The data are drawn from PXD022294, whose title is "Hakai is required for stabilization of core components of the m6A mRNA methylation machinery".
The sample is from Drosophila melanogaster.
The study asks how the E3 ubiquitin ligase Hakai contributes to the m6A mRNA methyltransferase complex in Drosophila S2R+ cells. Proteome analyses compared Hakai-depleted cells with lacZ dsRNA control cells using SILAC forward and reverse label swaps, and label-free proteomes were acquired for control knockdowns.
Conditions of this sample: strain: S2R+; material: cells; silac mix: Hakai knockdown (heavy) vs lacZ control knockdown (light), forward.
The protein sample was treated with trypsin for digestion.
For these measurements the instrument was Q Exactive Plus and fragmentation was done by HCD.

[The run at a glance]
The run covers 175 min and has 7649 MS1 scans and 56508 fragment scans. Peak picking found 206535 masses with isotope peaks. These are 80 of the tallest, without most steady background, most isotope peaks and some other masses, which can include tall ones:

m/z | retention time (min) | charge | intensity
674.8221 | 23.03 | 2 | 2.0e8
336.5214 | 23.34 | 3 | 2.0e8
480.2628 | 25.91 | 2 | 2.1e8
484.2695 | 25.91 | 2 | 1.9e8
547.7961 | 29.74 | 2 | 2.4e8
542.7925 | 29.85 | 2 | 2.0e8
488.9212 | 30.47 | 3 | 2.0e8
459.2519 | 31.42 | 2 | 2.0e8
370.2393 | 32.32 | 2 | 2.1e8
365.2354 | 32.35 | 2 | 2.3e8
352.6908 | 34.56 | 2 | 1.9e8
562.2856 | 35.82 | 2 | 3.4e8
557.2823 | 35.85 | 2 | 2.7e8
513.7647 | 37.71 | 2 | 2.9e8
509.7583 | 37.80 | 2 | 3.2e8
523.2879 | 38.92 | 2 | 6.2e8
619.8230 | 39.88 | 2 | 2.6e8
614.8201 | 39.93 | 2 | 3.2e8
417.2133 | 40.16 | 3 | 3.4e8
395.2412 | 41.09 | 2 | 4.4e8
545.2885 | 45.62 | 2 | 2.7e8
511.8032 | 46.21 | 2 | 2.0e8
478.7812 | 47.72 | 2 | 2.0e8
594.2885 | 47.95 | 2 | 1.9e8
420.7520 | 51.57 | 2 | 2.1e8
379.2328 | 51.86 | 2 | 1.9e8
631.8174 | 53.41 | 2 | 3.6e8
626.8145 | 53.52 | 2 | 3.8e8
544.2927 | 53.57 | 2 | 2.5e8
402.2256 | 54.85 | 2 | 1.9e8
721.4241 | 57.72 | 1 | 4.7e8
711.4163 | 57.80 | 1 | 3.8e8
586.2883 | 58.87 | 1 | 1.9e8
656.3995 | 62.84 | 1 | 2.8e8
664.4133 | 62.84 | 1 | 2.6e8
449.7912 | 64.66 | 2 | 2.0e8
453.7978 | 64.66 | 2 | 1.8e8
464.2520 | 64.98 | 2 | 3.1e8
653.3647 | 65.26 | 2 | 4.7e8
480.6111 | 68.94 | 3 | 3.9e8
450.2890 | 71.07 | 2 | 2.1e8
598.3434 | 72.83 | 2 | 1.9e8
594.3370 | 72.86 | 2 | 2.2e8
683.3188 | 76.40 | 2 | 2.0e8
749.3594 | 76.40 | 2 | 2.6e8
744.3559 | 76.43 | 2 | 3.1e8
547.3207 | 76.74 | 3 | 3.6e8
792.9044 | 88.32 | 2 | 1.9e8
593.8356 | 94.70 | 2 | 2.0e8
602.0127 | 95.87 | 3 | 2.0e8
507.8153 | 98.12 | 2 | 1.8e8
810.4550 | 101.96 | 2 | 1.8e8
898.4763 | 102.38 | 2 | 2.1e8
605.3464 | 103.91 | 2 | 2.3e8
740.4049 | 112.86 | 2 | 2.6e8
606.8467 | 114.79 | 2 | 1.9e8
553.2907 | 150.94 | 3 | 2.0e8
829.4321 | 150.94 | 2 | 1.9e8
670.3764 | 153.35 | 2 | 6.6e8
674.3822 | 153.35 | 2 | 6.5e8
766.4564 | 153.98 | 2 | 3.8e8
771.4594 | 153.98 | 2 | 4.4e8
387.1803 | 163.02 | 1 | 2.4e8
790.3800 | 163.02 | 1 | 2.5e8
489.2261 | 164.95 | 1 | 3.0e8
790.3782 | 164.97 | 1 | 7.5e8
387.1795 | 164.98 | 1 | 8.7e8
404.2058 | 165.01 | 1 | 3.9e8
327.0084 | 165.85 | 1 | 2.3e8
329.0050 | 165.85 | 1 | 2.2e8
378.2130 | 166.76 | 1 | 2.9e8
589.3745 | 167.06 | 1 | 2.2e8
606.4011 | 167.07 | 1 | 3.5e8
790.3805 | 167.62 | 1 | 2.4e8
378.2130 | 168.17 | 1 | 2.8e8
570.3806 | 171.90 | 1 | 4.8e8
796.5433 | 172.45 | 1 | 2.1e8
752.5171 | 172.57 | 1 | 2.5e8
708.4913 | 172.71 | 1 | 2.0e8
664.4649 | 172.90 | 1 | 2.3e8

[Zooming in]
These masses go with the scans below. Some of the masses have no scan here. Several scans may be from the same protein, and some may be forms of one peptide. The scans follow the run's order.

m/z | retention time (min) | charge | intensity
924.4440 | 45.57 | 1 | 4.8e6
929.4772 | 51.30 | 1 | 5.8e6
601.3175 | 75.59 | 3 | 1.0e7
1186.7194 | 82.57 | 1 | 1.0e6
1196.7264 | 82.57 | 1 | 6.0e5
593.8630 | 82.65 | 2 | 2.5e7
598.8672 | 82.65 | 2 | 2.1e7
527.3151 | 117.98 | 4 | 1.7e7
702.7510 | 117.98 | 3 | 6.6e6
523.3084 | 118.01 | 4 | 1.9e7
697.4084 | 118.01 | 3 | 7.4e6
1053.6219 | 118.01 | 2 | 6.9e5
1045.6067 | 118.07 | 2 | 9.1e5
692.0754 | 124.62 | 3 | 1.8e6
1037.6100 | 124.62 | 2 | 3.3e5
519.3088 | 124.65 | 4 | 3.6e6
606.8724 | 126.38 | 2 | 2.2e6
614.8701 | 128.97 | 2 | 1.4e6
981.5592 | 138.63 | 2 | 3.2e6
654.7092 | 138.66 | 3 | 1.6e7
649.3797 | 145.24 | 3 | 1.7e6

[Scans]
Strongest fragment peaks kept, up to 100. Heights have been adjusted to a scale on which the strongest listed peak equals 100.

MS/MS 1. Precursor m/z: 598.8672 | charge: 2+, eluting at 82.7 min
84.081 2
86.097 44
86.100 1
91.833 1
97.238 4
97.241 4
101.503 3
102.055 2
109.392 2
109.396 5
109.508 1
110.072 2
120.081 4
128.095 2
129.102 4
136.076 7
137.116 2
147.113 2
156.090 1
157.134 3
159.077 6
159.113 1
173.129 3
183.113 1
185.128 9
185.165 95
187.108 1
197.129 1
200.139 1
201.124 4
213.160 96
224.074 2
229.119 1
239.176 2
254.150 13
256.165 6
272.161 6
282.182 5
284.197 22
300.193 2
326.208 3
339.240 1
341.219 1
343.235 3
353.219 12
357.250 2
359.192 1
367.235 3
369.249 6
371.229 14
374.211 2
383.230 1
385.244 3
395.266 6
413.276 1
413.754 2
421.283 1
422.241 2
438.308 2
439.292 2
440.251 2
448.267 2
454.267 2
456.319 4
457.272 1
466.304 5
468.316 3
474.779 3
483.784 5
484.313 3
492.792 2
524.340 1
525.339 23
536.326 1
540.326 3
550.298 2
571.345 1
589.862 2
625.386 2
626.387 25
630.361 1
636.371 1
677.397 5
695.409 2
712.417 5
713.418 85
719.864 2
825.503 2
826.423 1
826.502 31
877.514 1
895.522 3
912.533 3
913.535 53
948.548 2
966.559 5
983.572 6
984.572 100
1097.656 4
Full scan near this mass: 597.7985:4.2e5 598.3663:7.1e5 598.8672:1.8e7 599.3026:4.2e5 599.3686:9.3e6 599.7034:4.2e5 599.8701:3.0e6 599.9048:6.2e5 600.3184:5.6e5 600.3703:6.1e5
Best hit: VLASLSTGVIAR[Label:13C(6)15N(4)]
Match probability: 0.99
Ion assignments:
86.10: immonium L/I
159.08: int(AS)
173.13: int(SL-CO)
183.11: int(SL-H2O)
185.13: y1+
185.17: a2+
201.12: int(SL)
213.16: b2+
254.15: int(LAS-H2O)
256.17: y2+
272.16: int(LAS)
284.20: b3+
341.22: int(GVIA)
343.24: a4+
353.22: b4-H2O+
359.19: int(ASLS)
369.25: y3+
371.23: b4+
385.24: int(LASL)
413.75: y8++
448.27: y9-H2O++
456.32: a5+
457.27: y9++
466.30: b5-H2O+
468.32: y4+
483.78: y10-H2O++
484.31: b5+
492.79: y10++
525.34: y5+
540.33: y11-H2O++
571.35: b6+
589.86: prec-H2O++
626.39: y6+
695.41: y7-H2O+
713.42: y7+
826.50: y8+
895.52: y9-H2O+
913.54: y9+
966.56: y10-H2O+
984.57: y10+
1097.66: y11+

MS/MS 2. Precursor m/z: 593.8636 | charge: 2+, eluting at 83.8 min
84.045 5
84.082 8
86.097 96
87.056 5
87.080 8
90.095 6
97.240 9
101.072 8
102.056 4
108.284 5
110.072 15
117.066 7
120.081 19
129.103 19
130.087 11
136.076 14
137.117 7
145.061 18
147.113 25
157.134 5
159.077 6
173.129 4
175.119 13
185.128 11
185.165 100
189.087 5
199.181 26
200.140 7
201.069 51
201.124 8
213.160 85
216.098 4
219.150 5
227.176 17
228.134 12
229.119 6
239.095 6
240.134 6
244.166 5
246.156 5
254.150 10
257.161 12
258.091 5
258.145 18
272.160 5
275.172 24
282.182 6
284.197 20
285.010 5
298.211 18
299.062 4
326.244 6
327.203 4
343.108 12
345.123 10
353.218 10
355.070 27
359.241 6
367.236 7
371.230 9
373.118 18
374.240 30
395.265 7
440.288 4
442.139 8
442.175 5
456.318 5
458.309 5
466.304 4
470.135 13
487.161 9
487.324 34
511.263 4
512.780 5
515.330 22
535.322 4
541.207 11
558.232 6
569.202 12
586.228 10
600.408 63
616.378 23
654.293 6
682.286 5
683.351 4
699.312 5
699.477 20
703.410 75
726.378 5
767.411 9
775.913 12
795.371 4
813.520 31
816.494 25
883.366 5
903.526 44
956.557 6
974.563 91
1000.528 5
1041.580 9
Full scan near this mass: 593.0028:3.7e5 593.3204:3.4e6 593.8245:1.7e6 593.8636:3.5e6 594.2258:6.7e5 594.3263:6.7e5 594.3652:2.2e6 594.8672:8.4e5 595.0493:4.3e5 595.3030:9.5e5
Relative to scan 1, this peptide measures about 10.01 Da lighter. Recurring here: scan 1's b2+, b3+ and b4+. Shifted by that mass: scan 1's y1+ to 175.12, y2+ to 246.16, y3+ to 359.24, y4+ to 458.31, y5+ to 515.33.
Best hit: VLASLSTGVIAR
Match probability: 0.99
Ion assignments:
86.10: immonium L/I
157.13: int(LA-CO)
159.08: int(AS)
173.13: int(SL-CO)
175.12: y1+
185.13: int(LA)
185.17: a2+
189.09: int(ST)
201.12: int(SL)
213.16: b2+
240.13: int(TGV-H2O)
246.16: y2+
254.15: int(LAS-H2O)
258.15: int(TGV)
272.16: int(LAS)
284.20: b3+
353.22: b4-H2O+
359.24: y3+
371.23: b4+
458.31: y4+
466.30: b5-H2O+
515.33: y5+
535.32: y11-H2O++
616.38: y6+
703.41: y7+
816.49: y8+
903.53: y9+
956.56: y10-H2O+
974.56: y10+
Probable co-eluting peptide: SGC[Nethylmaleimide]NVLLVQK, 2+, precursor 593.32. Ions: b2+ 145.06, y1+ 147.11, y2+ 275.17, b3+ 373.12, y3+ 374.24, b4+ 487.16, y4+ 487.32, b5+ 586.23, y5+ 600.41, b6+ 699.31, y6+ 699.48, y7+ 813.52, y8+ 1041.58

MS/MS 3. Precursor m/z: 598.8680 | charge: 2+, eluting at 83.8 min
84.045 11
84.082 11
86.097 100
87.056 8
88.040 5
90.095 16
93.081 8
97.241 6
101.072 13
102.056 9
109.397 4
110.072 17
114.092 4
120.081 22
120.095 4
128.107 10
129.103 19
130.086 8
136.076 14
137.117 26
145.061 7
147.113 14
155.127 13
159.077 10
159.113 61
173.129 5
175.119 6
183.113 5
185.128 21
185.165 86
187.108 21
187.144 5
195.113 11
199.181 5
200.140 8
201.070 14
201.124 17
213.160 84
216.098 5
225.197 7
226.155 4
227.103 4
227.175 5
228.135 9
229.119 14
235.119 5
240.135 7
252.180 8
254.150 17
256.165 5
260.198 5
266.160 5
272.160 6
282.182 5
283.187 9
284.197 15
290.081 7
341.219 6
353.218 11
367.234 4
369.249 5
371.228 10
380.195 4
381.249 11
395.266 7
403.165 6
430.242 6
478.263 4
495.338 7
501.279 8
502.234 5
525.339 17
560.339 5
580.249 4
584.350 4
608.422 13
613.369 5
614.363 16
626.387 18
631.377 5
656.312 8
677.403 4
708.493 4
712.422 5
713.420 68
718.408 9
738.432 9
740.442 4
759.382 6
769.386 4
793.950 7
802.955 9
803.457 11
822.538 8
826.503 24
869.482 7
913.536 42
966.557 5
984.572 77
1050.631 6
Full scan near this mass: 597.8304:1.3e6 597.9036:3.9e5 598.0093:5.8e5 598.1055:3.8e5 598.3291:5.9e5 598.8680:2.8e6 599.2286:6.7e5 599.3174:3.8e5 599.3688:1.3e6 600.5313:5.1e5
Same precursor as scan 1. Shared peaks include scan 1's y2+, y3+, y5+, y6+, y7+, y8+, y9+ and y10+.
Best hit: VLASLSTGVIAR[Label:13C(6)15N(4)]
Match probability: 0.99
Ion assignments:
86.10: immonium L/I
159.08: int(AS)
173.13: int(SL-CO)
183.11: int(SL-H2O)
185.13: y1+
185.17: a2+
201.12: int(SL)
213.16: b2+
254.15: int(LAS-H2O)
256.17: y2+
272.16: int(LAS)
284.20: b3+
341.22: int(GVIA)
353.22: b4-H2O+
369.25: y3+
371.23: b4+
525.34: y5+
626.39: y6+
713.42: y7+
826.50: y8+
913.54: y9+
966.56: y10-H2O+
984.57: y10+

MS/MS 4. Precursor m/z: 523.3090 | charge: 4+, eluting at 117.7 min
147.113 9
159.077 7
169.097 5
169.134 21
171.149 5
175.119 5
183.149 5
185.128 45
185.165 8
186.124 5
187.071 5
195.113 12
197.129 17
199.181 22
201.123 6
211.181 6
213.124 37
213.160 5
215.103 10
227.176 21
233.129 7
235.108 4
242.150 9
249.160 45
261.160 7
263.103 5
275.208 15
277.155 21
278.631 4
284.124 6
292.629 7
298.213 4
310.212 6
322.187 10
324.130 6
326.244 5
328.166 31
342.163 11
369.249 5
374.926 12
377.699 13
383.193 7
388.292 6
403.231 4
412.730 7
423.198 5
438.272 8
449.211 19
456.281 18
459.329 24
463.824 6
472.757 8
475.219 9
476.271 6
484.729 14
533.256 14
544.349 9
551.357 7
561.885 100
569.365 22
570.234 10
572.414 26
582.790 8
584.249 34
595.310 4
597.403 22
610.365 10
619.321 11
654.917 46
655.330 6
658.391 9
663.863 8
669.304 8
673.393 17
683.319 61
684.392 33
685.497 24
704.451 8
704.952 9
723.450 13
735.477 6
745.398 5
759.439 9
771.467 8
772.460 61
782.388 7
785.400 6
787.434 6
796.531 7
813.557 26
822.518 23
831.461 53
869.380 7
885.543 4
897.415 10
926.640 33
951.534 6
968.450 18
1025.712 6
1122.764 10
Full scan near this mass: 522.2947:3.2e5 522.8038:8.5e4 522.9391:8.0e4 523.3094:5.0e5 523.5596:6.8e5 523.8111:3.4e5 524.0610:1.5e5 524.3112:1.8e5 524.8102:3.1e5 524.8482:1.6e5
Best hit: IM[Oxidation]HGEVVDAPVLQILAIKK
Match probability: 0.99
Ion assignments:
147.11: y1+
159.08: int(GE-CO)
169.10: int(AP)
185.13: int(LA)
185.17: int(VL-CO)
187.07: int(GE)
197.13: b2-CH4SO+
199.18: int(IL-CO)
213.16: int(VL)
215.10: int(VD)
227.18: int(IL)
242.15: int(LQ)
275.21: y2+
284.12: int(DAP)
292.63: b5++
298.21: int(ILA)
310.21: int(PVL)
324.13: int(HGE)
342.16: b6++
374.93: y10+++
383.19: int(VDAP)
388.29: y3+
423.20: int(HGEV)
438.27: int(PVLQ)
449.21: b8++
459.33: y4+
463.82: y8++
484.73: b9++
533.26: b10++
551.36: int(PVLQI)
561.89: y10++
572.41: y5+
582.79: b11++
584.25: b5+
597.40: y11++
619.32: b6-CH4SO+
654.92: y12++
683.32: b6+
685.50: y6+
704.45: y13++
704.95: y13++ 13C
782.39: b7+
796.53: y7-NH3+
813.56: y7+
897.42: b8+
926.64: y8+
968.45: b9+
1025.71: y9+
1122.76: y10+

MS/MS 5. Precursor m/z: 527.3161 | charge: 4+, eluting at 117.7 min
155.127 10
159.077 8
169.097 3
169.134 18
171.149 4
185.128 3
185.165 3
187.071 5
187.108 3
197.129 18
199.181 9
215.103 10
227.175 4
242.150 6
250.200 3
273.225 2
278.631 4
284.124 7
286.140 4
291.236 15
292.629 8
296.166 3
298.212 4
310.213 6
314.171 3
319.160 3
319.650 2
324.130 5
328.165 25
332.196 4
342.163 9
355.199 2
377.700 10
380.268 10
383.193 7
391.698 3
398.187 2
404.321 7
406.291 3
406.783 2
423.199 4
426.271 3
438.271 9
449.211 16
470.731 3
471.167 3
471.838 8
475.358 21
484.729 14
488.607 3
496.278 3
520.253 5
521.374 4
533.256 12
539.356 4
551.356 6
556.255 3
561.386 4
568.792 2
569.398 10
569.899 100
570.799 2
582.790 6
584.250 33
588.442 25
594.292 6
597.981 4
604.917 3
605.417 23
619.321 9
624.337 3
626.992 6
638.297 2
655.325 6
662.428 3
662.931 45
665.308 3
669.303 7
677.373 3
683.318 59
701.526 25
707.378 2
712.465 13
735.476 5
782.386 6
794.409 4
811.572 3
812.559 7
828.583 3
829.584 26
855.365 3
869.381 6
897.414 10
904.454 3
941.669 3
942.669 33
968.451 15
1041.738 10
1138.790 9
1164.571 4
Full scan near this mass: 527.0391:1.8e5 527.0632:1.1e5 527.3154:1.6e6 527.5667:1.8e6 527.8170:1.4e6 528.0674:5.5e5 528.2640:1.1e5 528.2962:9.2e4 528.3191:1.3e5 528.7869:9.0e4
Compared with scan 4, the neutral mass is about 16.03 Da heavier. The peaks in common include that scan's b6++, b7+, b8+, b8++, b9+, b9++, b10++ and b11++. Moved by the same mass: that scan's y2+ to 291.24, y3+ to 404.32, y4+ to 475.36, y5+ to 588.44, y6+ to 701.53.
Best hit: IM[Oxidation]HGEVVDAPVLQILAIK[Label:13C(6)15N(2)]K[Label:13C(6)15N(2)]
Match probability: 0.98
Ion assignments:
155.13: y1+
159.08: int(GE-CO)
169.10: int(AP)
185.13: int(LA)
187.07: int(GE)
187.11: int(VD-CO)
197.13: b2-CH4SO+
199.18: int(IL-CO)
215.10: int(VD)
227.18: int(IL)
242.15: int(LQ)
250.20: int(IK[Label:13C(6)15N(2)])
273.23: y2-H2O+
284.12: int(DAP)
286.14: int(GEV)
291.24: y2+
292.63: b5++
298.21: int(ILA)
310.21: int(PVL)
314.17: int(VVD)
324.13: int(HGE)
342.16: b6++
380.27: y10+++
383.19: int(VDAP)
391.70: b7++
398.19: b3+
404.32: y3+
406.78: y7-NH3++
423.20: int(HGEV)
426.27: int(QILA)
438.27: int(PVLQ)
449.21: b8++
471.17: int(M[Oxidation]HGE)
471.84: y8++
475.36: y4+
484.73: b9++
520.25: b5-CH4SO+
521.37: y9++
533.26: b10++
551.36: int(PVLQI)
556.26: a5+
561.39: y10-NH3++
569.90: y10++
582.79: b11++
584.25: b5+
588.44: y5+
605.42: y11++
619.32: b6-CH4SO+
655.33: a6+
662.93: y12++
665.31: b6-H2O+
683.32: b6+
701.53: y6+
712.47: y13++
782.39: b7+
812.56: y7-NH3+
829.58: y7+
897.41: b8+
904.45: b9-CH4SO+
942.67: y8+
968.45: b9+
1041.74: y9+
1138.79: y10+
1164.57: b11+

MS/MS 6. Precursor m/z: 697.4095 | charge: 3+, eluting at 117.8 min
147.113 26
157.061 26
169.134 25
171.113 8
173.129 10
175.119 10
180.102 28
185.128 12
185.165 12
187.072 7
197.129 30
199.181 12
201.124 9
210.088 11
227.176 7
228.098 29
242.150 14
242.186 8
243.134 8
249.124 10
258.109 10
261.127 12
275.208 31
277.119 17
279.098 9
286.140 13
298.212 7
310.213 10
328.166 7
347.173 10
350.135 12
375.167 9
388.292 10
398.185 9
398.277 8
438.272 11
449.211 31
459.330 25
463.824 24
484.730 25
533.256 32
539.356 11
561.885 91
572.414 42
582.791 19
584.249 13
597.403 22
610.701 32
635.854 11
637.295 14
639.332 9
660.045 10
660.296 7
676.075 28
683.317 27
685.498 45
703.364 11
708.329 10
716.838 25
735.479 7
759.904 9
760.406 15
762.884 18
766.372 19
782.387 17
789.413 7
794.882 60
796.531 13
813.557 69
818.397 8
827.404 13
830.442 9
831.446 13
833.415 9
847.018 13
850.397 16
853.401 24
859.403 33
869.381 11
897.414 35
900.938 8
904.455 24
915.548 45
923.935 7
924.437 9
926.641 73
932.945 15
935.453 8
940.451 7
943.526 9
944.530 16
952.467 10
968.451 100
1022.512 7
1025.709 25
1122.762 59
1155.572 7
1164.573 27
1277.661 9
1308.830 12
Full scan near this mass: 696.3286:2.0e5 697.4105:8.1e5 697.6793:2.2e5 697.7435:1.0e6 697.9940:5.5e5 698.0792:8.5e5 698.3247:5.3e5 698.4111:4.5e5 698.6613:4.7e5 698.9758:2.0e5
Same neutral mass as scan 4, in a different charge state and at about the same time. The peaks in common include that scan's y6+, y7+, y8+, y8++, y9+, y10+, y10++ and y11++.
Best hit: IM[Oxidation]HGEVVDAPVLQILAIKK
Match probability: 0.99
Ion assignments:
147.11: y1+
185.13: int(LA)
187.07: int(GE)
197.13: b2-CH4SO+
199.18: int(IL-CO)
227.18: int(IL)
242.15: int(LQ)
242.19: int(IK)
261.13: b2+
275.21: y2+
286.14: int(GEV)
298.21: int(ILA)
310.21: int(PVL)
388.29: y3+
398.19: b3+
438.27: int(PVLQ)
449.21: b8++
459.33: y4+
463.82: y8++
484.73: b9++
533.26: b10++
561.89: y10++
572.41: y5+
582.79: b11++
584.25: b5+
597.40: y11++
610.70: y17+++
639.33: b12++
676.08: prec-CH4SO+++
683.32: b6+
685.50: y6+
703.36: b13++
759.90: b14++
760.41: b14++ 13C
782.39: b7+
796.53: y7-NH3+
813.56: y7+
833.42: b8-CH4SO+
847.02: y16++
897.41: b8+
904.46: b9-CH4SO+
915.55: y17++
926.64: y8+
940.45: a9+
968.45: b9+
1025.71: y9+
1122.76: y10+
1164.57: b11+
1277.66: b12+
1308.83: y12+

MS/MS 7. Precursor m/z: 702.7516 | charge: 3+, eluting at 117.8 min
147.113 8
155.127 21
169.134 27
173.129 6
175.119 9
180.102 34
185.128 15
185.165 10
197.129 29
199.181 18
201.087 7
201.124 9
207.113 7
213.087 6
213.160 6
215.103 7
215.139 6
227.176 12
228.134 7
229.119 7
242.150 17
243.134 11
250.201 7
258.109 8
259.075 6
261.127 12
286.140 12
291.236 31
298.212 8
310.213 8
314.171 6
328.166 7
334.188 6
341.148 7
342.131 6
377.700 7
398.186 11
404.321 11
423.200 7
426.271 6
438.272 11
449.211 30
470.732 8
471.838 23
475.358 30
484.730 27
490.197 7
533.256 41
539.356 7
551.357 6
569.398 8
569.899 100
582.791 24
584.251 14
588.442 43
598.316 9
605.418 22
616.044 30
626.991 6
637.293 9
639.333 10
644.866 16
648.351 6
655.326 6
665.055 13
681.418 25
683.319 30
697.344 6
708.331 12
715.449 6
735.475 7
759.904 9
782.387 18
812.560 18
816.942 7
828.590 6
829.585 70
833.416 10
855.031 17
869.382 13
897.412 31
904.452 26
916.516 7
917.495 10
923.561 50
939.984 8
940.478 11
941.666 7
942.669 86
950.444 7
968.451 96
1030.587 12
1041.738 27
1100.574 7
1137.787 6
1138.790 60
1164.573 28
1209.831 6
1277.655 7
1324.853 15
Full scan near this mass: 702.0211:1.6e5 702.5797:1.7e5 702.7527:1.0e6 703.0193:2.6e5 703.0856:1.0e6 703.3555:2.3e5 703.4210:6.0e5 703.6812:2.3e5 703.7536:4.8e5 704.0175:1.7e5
The same neutral mass as scan 5, in a different charge state and at about the same time. Recurring here: that scan's y5+, y7+, y8+, y8++, y9+, y10+, y10++ and y11++.
Best hit: IM[Oxidation]HGEVVDAPVLQILAIK[Label:13C(6)15N(2)]K[Label:13C(6)15N(2)]
Match probability: 0.99
Ion assignments:
155.13: y1+
185.13: int(LA)
185.17: int(VL-CO)
197.13: b2-CH4SO+
199.18: int(IL-CO)
201.12: int(EV-CO)
213.16: int(VL)
215.10: int(VD)
227.18: int(IL)
229.12: int(EV)
242.15: int(LQ)
250.20: int(IK[Label:13C(6)15N(2)])
261.13: b2+
286.14: int(GEV)
291.24: y2+
298.21: int(ILA)
310.21: int(PVL)
314.17: int(VVD)
334.19: b3-CH4SO+
398.19: b3+
404.32: y3+
423.20: int(HGEV)
426.27: int(QILA)
438.27: int(PVLQ)
449.21: b8++
471.84: y8++
475.36: y4+
484.73: b9++
533.26: b10++
551.36: int(PVLQI)
569.90: y10++
582.79: b11++
584.25: b5+
588.44: y5+
605.42: y11++
616.04: y17+++
639.33: b12++
655.33: a6+
665.06: y18+++
681.42: prec-CH4SO+++
683.32: b6+
759.90: b14++
782.39: b7+
812.56: y7-NH3+
829.59: y7+
833.42: b8-CH4SO+
855.03: y16++
897.41: b8+
904.45: b9-CH4SO+
923.56: y17++
942.67: y8+
950.44: b9-H2O+
968.45: b9+
1041.74: y9+
1100.57: b11-CH4SO+
1138.79: y10+
1164.57: b11+
1209.83: y11+
1277.66: b12+
1324.85: y12+

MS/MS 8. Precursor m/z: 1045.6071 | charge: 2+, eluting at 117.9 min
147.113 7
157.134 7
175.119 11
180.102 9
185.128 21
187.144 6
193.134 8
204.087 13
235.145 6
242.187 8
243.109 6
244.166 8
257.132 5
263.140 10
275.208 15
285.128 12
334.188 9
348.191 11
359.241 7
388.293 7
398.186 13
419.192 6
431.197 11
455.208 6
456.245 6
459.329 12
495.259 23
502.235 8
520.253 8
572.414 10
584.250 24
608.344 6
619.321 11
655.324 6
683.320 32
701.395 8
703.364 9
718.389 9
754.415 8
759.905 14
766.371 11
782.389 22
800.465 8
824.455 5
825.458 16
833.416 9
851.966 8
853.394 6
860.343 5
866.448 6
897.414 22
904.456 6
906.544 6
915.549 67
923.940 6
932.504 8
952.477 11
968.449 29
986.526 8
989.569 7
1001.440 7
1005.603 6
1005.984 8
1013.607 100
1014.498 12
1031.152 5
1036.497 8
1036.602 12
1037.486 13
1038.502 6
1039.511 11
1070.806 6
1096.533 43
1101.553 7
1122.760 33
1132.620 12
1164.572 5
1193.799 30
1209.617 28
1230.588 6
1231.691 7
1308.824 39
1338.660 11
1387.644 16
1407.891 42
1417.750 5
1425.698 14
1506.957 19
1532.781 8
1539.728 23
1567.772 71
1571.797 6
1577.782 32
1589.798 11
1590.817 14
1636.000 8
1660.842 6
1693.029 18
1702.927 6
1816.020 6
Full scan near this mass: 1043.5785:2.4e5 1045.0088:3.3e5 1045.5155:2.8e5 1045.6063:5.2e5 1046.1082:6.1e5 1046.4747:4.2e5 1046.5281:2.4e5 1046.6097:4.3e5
Same neutral mass as scan 6, at another charge and at about the same time. The peaks in common include that scan's y1+, y2+, y3+, y4+, y5+, y10+, y12+ and y17++.
Best hit: IM[Oxidation]HGEVVDAPVLQILAIKK
Match probability: 0.99
Ion assignments:
147.11: y1+
275.21: y2+
334.19: b3-CH4SO+
388.29: y3+
398.19: b3+
455.21: b4+
459.33: y4+
520.25: b5-CH4SO+
572.41: y5+
584.25: b5+
619.32: b6-CH4SO+
655.32: a6+
683.32: b6+
703.36: b13++
718.39: b7-CH4SO+
759.91: b14++
782.39: b7+
833.42: b8-CH4SO+
851.97: b16++
897.41: b8+
904.46: b9-CH4SO+
906.54: y17-H2O++
915.55: y17++
968.45: b9+
1013.61: prec-CH4SO++
1036.60: prec-H2O++
1122.76: y10+
1164.57: b11+
1193.80: y11+
1308.82: y12+
1407.89: y13+
1506.96: y14+
1636.00: y15+
1693.03: y16+
1702.93: b16+
1816.02: b17+

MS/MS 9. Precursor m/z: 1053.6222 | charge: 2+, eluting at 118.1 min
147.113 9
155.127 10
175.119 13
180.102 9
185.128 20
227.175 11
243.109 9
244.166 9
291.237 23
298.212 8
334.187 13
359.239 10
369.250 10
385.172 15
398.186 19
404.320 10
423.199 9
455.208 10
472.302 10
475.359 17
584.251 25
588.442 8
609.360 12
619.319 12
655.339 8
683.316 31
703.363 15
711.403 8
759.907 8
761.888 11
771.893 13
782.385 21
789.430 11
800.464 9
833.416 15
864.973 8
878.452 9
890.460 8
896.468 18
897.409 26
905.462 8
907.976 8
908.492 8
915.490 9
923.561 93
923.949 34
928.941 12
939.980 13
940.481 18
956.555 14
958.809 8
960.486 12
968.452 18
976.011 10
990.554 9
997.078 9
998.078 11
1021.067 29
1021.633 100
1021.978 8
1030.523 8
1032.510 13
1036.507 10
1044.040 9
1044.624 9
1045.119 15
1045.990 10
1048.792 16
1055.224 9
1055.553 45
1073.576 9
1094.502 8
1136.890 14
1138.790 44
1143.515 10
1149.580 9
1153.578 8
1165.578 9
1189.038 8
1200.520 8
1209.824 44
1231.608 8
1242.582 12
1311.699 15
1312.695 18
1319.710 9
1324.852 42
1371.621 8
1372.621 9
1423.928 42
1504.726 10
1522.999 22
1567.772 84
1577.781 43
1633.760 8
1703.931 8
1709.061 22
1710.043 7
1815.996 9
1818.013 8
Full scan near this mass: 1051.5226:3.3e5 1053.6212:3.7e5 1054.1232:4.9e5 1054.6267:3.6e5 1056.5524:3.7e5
Same neutral mass as scan 7, at another charge and at about the same time. The peaks in common include that scan's y2+, y3+, y4+, y5+, y10+, y11+, y12+ and y17++.
Best hit: IM[Oxidation]HGEVVDAPVLQILAIK[Label:13C(6)15N(2)]K[Label:13C(6)15N(2)]
Match probability: 0.99
Ion assignments:
155.13: y1+
291.24: y2+
298.21: int(ILA)
334.19: b3-CH4SO+
398.19: b3+
404.32: y3+
423.20: int(HGEV)
455.21: b4+
475.36: y4+
584.25: b5+
588.44: y5+
619.32: b6-CH4SO+
683.32: b6+
703.36: b13++
759.91: b14++
782.39: b7+
833.42: b8-CH4SO+
897.41: b8+
923.56: y17++
968.45: b9+
997.08: y18++
1044.62: prec-H2O++
1045.12: prec-NH3++
1138.79: y10+
1209.82: y11+
1324.85: y12+
1423.93: y13+
1523.00: y14+
1709.06: y16+
1816.00: b17+

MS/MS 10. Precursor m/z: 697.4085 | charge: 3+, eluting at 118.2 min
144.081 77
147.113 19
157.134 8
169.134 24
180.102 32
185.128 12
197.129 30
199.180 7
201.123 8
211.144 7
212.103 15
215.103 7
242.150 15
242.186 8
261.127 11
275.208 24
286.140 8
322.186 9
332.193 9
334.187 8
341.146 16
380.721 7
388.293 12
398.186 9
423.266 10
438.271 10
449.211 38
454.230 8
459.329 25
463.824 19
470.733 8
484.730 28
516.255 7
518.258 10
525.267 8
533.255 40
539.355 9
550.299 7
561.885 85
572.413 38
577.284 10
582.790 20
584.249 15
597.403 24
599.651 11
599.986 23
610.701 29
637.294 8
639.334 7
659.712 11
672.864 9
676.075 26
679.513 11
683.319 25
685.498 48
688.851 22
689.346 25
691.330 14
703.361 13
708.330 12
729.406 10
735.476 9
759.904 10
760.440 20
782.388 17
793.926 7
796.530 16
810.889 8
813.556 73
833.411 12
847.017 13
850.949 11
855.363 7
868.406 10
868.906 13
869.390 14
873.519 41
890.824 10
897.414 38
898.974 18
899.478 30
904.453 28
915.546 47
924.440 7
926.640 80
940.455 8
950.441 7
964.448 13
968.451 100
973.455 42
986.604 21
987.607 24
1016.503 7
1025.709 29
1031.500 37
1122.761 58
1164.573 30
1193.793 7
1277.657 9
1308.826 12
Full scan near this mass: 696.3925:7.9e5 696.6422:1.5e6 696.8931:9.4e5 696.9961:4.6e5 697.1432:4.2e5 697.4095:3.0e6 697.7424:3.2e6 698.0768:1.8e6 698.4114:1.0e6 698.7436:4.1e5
Same precursor as scan 6 and at about the same time. Recurring here: scan 6's y9+, y10+, y10++, y11++, y12+, y16++, y17++ and y17+++.
Best hit: IM[Oxidation]HGEVVDAPVLQILAIKK
Match probability: 0.99
Ion assignments:
147.11: y1+
157.13: int(LA-CO)
185.13: int(LA)
197.13: b2-CH4SO+
215.10: int(VD)
242.15: int(LQ)
242.19: int(IK)
261.13: b2+
275.21: y2+
286.14: int(GEV)
334.19: b3-CH4SO+
388.29: y3+
398.19: b3+
438.27: int(PVLQ)
449.21: b8++
459.33: y4+
463.82: y8++
484.73: b9++
533.26: b10++
561.89: y10++
572.41: y5+
582.79: b11++
584.25: b5+
597.40: y11++
610.70: y17+++
639.33: b12++
659.71: y18+++
676.08: prec-CH4SO+++
683.32: b6+
685.50: y6+
703.36: b13++
759.90: b14++
782.39: b7+
796.53: y7-NH3+
813.56: y7+
833.41: b8-CH4SO+
847.02: y16++
897.41: b8+
904.45: b9-CH4SO+
915.55: y17++
926.64: y8+
940.46: a9+
950.44: b9-H2O+
968.45: b9+
1025.71: y9+
1122.76: y10+
1164.57: b11+
1193.79: y11+
1277.66: b12+
1308.83: y12+

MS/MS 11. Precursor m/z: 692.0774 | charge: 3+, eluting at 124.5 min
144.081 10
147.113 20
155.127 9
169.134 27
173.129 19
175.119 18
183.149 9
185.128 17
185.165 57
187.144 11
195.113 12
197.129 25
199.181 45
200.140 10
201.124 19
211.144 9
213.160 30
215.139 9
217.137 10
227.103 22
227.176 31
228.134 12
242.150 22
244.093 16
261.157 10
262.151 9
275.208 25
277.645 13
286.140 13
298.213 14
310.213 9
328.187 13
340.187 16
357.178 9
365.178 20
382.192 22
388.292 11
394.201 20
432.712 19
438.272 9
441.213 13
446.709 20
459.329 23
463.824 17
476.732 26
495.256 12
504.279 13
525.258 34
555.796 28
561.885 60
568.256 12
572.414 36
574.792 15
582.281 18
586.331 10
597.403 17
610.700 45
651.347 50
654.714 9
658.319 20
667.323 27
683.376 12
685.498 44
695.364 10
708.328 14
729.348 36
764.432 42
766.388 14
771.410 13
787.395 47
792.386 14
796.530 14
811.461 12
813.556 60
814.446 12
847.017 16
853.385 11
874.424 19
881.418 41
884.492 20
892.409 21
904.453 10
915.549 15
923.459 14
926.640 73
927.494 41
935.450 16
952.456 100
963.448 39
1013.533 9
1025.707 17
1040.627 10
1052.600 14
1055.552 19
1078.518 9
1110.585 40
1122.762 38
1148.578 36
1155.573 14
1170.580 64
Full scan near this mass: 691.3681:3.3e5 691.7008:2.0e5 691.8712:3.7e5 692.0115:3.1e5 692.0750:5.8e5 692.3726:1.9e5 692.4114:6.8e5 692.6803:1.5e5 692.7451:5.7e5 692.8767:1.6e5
Against scan 8, this peptide measures about 15.99 Da lighter. The peaks in common include scan 8's y1+, y2+, y3+, y4+, y5+, y10+ and y17++. Shifted by that mass: that scan's b3+ to 382.19, b5+ to 568.26, b6+ to 667.32, b7+ to 766.39, b8+ to 881.42.
Best hit: IMHGEVVDAPVLQILAIKK
Match probability: 0.99
Ion assignments:
147.11: y1+
217.14: a2+
275.21: y2+
286.14: int(GEV)
298.21: int(ILA)
310.21: int(PVL)
328.19: int(EVV)
382.19: b3+
388.29: y3+
438.27: int(PVLQ)
441.21: b8++
459.33: y4+
463.82: y8++
476.73: b9++
525.26: b10++
561.89: y10++
568.26: b5+
572.41: y5+
574.79: b11++
597.40: y11++
610.70: y17+++
667.32: b6+
685.50: y6+
695.36: b13++
766.39: b7+
796.53: y7-NH3+
813.56: y7+
847.02: y16++
881.42: b8+
915.55: y17++
926.64: y8+
952.46: b9+
1025.71: y9+
1122.76: y10+
1148.58: b11+

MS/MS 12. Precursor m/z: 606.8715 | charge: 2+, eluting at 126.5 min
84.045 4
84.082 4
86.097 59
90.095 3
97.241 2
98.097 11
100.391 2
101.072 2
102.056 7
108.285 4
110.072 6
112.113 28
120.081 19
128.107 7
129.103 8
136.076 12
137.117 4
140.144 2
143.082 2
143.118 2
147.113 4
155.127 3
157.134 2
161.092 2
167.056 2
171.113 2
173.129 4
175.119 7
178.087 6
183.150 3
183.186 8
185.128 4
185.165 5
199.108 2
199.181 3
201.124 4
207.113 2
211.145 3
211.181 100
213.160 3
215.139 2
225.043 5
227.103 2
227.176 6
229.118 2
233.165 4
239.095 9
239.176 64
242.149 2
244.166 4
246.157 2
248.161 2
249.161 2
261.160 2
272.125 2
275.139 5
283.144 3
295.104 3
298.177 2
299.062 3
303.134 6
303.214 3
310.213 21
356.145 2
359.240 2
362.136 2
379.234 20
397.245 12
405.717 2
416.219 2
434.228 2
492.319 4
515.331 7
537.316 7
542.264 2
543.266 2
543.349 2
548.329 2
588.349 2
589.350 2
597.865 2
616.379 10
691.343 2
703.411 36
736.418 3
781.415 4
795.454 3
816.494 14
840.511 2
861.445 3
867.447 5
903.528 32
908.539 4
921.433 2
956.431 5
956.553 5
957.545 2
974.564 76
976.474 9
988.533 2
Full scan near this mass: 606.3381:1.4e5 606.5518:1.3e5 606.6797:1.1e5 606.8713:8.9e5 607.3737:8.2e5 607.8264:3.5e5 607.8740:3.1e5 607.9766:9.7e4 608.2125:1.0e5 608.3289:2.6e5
Against scan 2, this peptide measures about 26.02 Da heavier. The peaks in common include scan 2's y2+, y3+, y5+, y6+, y7+, y8+, y9+ and y10+. Moved by the same mass: scan 2's b2+ to 239.18, b3+ to 310.21, b4+ to 397.25.
Best hit: [Delta:H(2)C(2)]-VLASLSTGVIAR
Match probability: 0.75
Ion assignments:
86.10: immonium L/I
98.10: a1+
157.13: int(LA-CO)
173.13: int(SL-CO)
175.12: y1+
185.13: int(LA)
185.17: int(VI-CO)
201.12: int(SL)
211.18: a2+
213.16: int(VI)
239.18: b2+
246.16: y2+
310.21: b3+
359.24: y3+
379.23: b4-H2O+
397.25: b4+
492.32: b5-H2O+
515.33: y5+
597.87: prec-H2O++
616.38: y6+
703.41: y7+
816.49: y8+
903.53: y9+
956.55: y10-H2O+
957.55: y10-NH3+
974.56: y10+

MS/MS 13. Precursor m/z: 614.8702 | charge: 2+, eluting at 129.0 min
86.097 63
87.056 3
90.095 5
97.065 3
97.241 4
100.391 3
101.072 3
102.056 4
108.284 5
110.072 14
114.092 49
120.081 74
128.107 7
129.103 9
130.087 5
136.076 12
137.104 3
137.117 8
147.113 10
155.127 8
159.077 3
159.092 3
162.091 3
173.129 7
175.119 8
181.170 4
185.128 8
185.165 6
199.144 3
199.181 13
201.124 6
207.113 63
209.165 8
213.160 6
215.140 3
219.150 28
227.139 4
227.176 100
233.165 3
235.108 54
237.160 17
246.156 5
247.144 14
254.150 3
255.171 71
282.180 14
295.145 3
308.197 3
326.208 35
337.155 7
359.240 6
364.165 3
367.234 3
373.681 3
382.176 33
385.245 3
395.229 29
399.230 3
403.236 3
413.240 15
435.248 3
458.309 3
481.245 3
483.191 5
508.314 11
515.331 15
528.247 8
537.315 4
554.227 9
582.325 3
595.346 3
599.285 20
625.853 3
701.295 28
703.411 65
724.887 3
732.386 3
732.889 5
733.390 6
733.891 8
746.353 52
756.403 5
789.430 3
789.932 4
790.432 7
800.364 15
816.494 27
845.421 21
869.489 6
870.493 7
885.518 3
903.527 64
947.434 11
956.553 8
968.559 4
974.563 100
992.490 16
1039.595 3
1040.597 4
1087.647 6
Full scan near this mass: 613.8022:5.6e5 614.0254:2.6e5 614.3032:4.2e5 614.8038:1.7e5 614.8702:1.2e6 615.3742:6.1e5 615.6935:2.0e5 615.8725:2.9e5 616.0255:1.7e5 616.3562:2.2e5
Against scan 2, this peptide measures about 42.01 Da heavier. Recurring here: scan 2's y2+, y3+, y4+, y5+, y7+, y8+, y9+ and y10+. Shifted by that mass: that scan's b2+ to 255.17, b3+ to 326.21, b4+ to 413.24.
Best hit: [Acetyl]-VLASLSTGVIAR
Match probability: 0.99
Ion assignments:
86.10: immonium L/I
114.09: a1+
159.08: int(AS)
173.13: int(SL-CO)
175.12: y1+
185.13: int(LA)
185.17: int(VI-CO)
201.12: int(SL)
213.16: int(VI)
227.18: a2+
237.16: b2-H2O+
246.16: y2+
255.17: b2+
308.20: b3-H2O+
326.21: b3+
359.24: y3+
385.25: a4+
395.23: b4-H2O+
413.24: b4+
458.31: y4+
508.31: b5-H2O+
515.33: y5+
595.35: b6-H2O+
703.41: y7+
816.49: y8+
870.49: b9+
885.52: y9-H2O+
903.53: y9+
956.55: y10-H2O+
974.56: y10+
1087.65: y11+

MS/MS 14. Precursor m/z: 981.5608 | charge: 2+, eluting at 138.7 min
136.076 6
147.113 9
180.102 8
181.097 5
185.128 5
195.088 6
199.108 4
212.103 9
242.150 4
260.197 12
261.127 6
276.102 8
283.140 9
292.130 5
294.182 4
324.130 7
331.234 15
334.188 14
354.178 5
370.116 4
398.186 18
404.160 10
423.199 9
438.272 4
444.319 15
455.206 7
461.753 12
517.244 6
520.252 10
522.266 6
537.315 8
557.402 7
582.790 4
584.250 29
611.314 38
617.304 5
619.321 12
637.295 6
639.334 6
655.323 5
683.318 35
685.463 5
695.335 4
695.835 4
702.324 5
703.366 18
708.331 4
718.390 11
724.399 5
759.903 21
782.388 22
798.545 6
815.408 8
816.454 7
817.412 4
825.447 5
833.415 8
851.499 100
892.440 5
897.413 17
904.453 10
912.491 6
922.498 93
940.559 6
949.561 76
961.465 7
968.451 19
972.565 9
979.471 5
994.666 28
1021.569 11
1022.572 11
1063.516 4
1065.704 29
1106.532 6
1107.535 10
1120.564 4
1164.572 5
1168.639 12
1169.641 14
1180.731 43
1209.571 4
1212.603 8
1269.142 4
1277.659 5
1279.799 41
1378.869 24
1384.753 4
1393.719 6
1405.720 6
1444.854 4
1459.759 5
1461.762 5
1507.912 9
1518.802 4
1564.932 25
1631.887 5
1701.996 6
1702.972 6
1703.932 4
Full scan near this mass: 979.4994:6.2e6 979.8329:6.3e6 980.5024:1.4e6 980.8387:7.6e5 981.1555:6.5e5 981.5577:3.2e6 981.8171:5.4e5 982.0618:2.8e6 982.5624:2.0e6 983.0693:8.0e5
Against scan 8, the neutral mass is about 128.09 Da lighter. Recurring here: that scan's b6+, b7+, b8+, b9+, b11+, b13++, b14++ and y1+. Shifted by that mass: that scan's y3+ to 260.20 (y2+ here), y4+ to 331.23 (y3+ here), y5+ to 444.32 (y4+ here), y10+ to 994.67 (y9+ here), y11+ to 1065.70 (y10+ here).
Best hit: IM[Oxidation]HGEVVDAPVLQILAIK
Match probability: 0.99
Ion assignments:
147.11: y1+
185.13: int(LA)
195.09: int(HG)
242.15: int(LQ)
260.20: y2+
261.13: b2+
324.13: int(HGE)
331.23: y3+
334.19: b3-CH4SO+
398.19: b3+
423.20: int(HGEV)
438.27: int(PVLQ)
444.32: y4+
455.21: b4+
520.25: b5-CH4SO+
557.40: y5+
582.79: b11++
584.25: b5+
619.32: b6-CH4SO+
639.33: b12++
655.32: a6+
683.32: b6+
685.46: y6+
703.37: b13++
718.39: b7-CH4SO+
759.90: b14++
782.39: b7+
798.55: y7+
833.42: b8-CH4SO+
851.50: y16++
897.41: b8+
904.45: b9-CH4SO+
949.56: prec-CH4SO++
968.45: b9+
994.67: y9+
1065.70: y10+
1164.57: b11+
1180.73: y11+
1277.66: b12+
1279.80: y12+
1378.87: y13+
1405.72: b13+
1507.91: y14+
1518.80: b14+
1564.93: y15+
1631.89: b15+
1702.00: y16+

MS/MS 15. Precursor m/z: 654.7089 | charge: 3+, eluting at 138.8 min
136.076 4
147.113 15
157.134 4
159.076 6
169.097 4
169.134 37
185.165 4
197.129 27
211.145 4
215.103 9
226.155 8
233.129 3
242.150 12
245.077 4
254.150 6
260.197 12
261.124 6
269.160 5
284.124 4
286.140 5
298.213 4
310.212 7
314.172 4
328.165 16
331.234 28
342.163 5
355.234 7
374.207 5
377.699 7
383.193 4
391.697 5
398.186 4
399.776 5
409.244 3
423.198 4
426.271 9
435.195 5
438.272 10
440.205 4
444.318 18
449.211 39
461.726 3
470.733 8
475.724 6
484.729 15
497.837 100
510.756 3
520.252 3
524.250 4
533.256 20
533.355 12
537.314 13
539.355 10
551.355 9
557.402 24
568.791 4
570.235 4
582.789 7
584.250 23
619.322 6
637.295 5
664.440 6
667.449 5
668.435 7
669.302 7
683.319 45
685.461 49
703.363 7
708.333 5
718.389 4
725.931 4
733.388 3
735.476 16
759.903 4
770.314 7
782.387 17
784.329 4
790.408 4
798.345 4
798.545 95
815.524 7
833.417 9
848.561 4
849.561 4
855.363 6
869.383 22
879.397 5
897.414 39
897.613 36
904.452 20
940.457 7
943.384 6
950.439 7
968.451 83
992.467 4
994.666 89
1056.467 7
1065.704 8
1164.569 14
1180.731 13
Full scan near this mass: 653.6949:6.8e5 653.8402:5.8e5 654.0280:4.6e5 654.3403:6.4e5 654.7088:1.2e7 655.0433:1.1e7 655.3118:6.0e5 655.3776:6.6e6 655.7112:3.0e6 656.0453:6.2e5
The same neutral mass as scan 14, at another charge and at about the same time. Shared peaks include that scan's y3+, y4+, y5+, y6+, y7+, y9+, y10+ and y11+.
Best hit: IM[Oxidation]HGEVVDAPVLQILAIK
Match probability: 0.99
Ion assignments:
147.11: y1+
169.10: int(AP)
197.13: b2-CH4SO+
215.10: int(VD)
233.13: a2+
242.15: int(LQ)
260.20: y2+
261.12: b2+
284.12: int(DAP)
286.14: int(GEV)
298.21: int(ILA)
310.21: int(PVL)
314.17: int(VVD)
331.23: y3+
342.16: b6++
355.23: int(LQI)
383.19: int(VDAP)
391.70: b7++
398.19: b3+
399.78: y7++
423.20: int(HGEV)
426.27: int(QILA)
438.27: int(PVLQ)
440.21: b8-H2O++
444.32: y4+
449.21: b8++
475.72: b9-H2O++
484.73: b9++
497.84: y9++
520.25: b5-CH4SO+
524.25: b10-H2O++
533.26: b10++
533.36: y10++
551.36: int(PVLQI)
557.40: y5+
582.79: b11++
584.25: b5+
619.32: b6-CH4SO+
664.44: int(PVLQIL)
668.44: y6-NH3+
683.32: b6+
685.46: y6+
703.36: b13++
718.39: b7-CH4SO+
759.90: b14++
782.39: b7+
798.55: y7+
833.42: b8-CH4SO+
879.40: b8-H2O+
897.41: b8+
897.61: y8+
904.45: b9-CH4SO+
940.46: a9+
950.44: b9-H2O+
968.45: b9+
994.67: y9+
1065.70: y10+
1164.57: b11+
1180.73: y11+

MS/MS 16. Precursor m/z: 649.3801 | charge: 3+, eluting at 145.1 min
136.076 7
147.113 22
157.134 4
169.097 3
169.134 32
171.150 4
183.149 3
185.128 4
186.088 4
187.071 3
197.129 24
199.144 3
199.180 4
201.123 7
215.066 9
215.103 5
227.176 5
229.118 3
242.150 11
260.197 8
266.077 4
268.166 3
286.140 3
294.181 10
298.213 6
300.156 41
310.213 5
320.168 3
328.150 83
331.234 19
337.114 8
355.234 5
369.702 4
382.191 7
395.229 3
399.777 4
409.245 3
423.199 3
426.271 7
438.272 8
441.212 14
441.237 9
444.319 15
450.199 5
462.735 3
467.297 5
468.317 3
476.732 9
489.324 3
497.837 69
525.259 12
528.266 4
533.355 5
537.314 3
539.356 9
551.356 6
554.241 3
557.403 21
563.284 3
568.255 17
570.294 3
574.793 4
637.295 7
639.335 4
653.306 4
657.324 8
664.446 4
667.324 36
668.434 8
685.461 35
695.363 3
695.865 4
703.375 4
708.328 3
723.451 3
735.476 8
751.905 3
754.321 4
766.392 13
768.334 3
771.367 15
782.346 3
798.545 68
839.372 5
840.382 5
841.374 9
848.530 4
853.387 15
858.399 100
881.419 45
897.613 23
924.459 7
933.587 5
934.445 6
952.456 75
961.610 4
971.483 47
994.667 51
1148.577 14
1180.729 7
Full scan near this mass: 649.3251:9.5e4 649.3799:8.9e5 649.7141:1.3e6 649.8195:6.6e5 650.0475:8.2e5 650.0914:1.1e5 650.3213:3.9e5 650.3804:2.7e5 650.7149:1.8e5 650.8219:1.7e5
Against scan 15, this peptide measures about 15.99 Da lighter. Recurring here: scan 15's y6+, y7+, y7++, y8+, y9+, y9++, y10++ and y11+. Moved by the same mass: scan 15's b3+ to 382.19, b5+ to 568.26, b6+ to 667.32, b7+ to 766.39, b8+ to 881.42.
Best hit: IMHGEVVDAPVLQILAIK
Match probability: 0.99
Ion assignments:
147.11: y1+
157.13: int(LA-CO)
169.10: int(AP)
169.13: int(PV-CO)
171.15: int(VV-CO)
185.13: int(LA)
187.07: int(GE)
197.13: int(PV)
199.14: int(VV)
199.18: int(IL-CO)
201.12: int(EV-CO)
215.10: int(VD)
227.18: int(IL)
229.12: int(EV)
242.15: int(LQ)
260.20: y2+
268.17: int(APV)
286.14: int(GEV)
298.21: int(ILA)
310.21: int(PVL)
331.23: y3+
355.23: int(LQI)
382.19: b3+
399.78: y7++
423.20: int(HGEV)
426.27: int(QILA)
438.27: int(PVLQ)
441.21: b8++
444.32: y4+
468.32: int(LQIL)
476.73: b9++
489.32: y9-NH3++
497.84: y9++
525.26: b10++
533.36: y10++
551.36: int(PVLQI)
557.40: y5+
568.26: b5+
574.79: b11++
667.32: b6+
668.43: y6-NH3+
685.46: y6+
695.36: b13++
695.87: b13++ 13C
751.91: b14++
766.39: b7+
798.55: y7+
881.42: b8+
897.61: y8+
924.46: a9+
934.45: b9-H2O+
952.46: b9+
994.67: y9+
1148.58: b11+
1180.73: y11+

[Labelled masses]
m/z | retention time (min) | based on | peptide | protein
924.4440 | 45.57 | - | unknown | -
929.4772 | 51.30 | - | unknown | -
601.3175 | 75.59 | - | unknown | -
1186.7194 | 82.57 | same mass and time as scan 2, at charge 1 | VLASLSTGVIAR | RPA1
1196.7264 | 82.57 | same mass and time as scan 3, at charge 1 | VLASLSTGVIAR[Label:13C(6)15N(4)] | RPA1
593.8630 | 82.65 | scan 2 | VLASLSTGVIAR | RPA1
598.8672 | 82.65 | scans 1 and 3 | VLASLSTGVIAR[Label:13C(6)15N(4)] | RPA1
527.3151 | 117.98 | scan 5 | IM[Oxidation]HGEVVDAPVLQILAIK[Label:13C(6)15N(2)]K[Label:13C(6)15N(2)] | RPA1
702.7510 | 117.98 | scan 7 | IM[Oxidation]HGEVVDAPVLQILAIK[Label:13C(6)15N(2)]K[Label:13C(6)15N(2)] | RPA1
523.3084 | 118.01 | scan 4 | IM[Oxidation]HGEVVDAPVLQILAIKK | RPA1
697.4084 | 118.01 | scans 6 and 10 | IM[Oxidation]HGEVVDAPVLQILAIKK | RPA1
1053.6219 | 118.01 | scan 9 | IM[Oxidation]HGEVVDAPVLQILAIK[Label:13C(6)15N(2)]K[Label:13C(6)15N(2)] | RPA1
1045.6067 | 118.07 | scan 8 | IM[Oxidation]HGEVVDAPVLQILAIKK | RPA1
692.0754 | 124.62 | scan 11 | IMHGEVVDAPVLQILAIKK | RPA1
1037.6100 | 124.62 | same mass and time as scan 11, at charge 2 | IMHGEVVDAPVLQILAIKK | RPA1
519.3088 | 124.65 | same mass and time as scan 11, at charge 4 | IMHGEVVDAPVLQILAIKK | RPA1
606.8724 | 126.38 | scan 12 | [Delta:H(2)C(2)]-VLASLSTGVIAR (uncertain) | RPA1, if the peptide is right
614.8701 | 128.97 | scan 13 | [Acetyl]-VLASLSTGVIAR | RPA1
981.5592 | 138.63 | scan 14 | IM[Oxidation]HGEVVDAPVLQILAIK | RPA1
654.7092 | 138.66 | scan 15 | IM[Oxidation]HGEVVDAPVLQILAIK | RPA1
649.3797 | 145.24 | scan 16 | IMHGEVVDAPVLQILAIK | RPA1

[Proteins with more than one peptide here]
- Scans 1, 2, 3, 4, 5, 6, 7, 8, 9, 10, 11, 13, 14, 15 and 16: 3 peptides of Replication protein A 70 kDa DNA-binding subunit (RPA1, Q24492). These scans cover residues 2-32 of its 603 residues. Scan 12 may belong here too.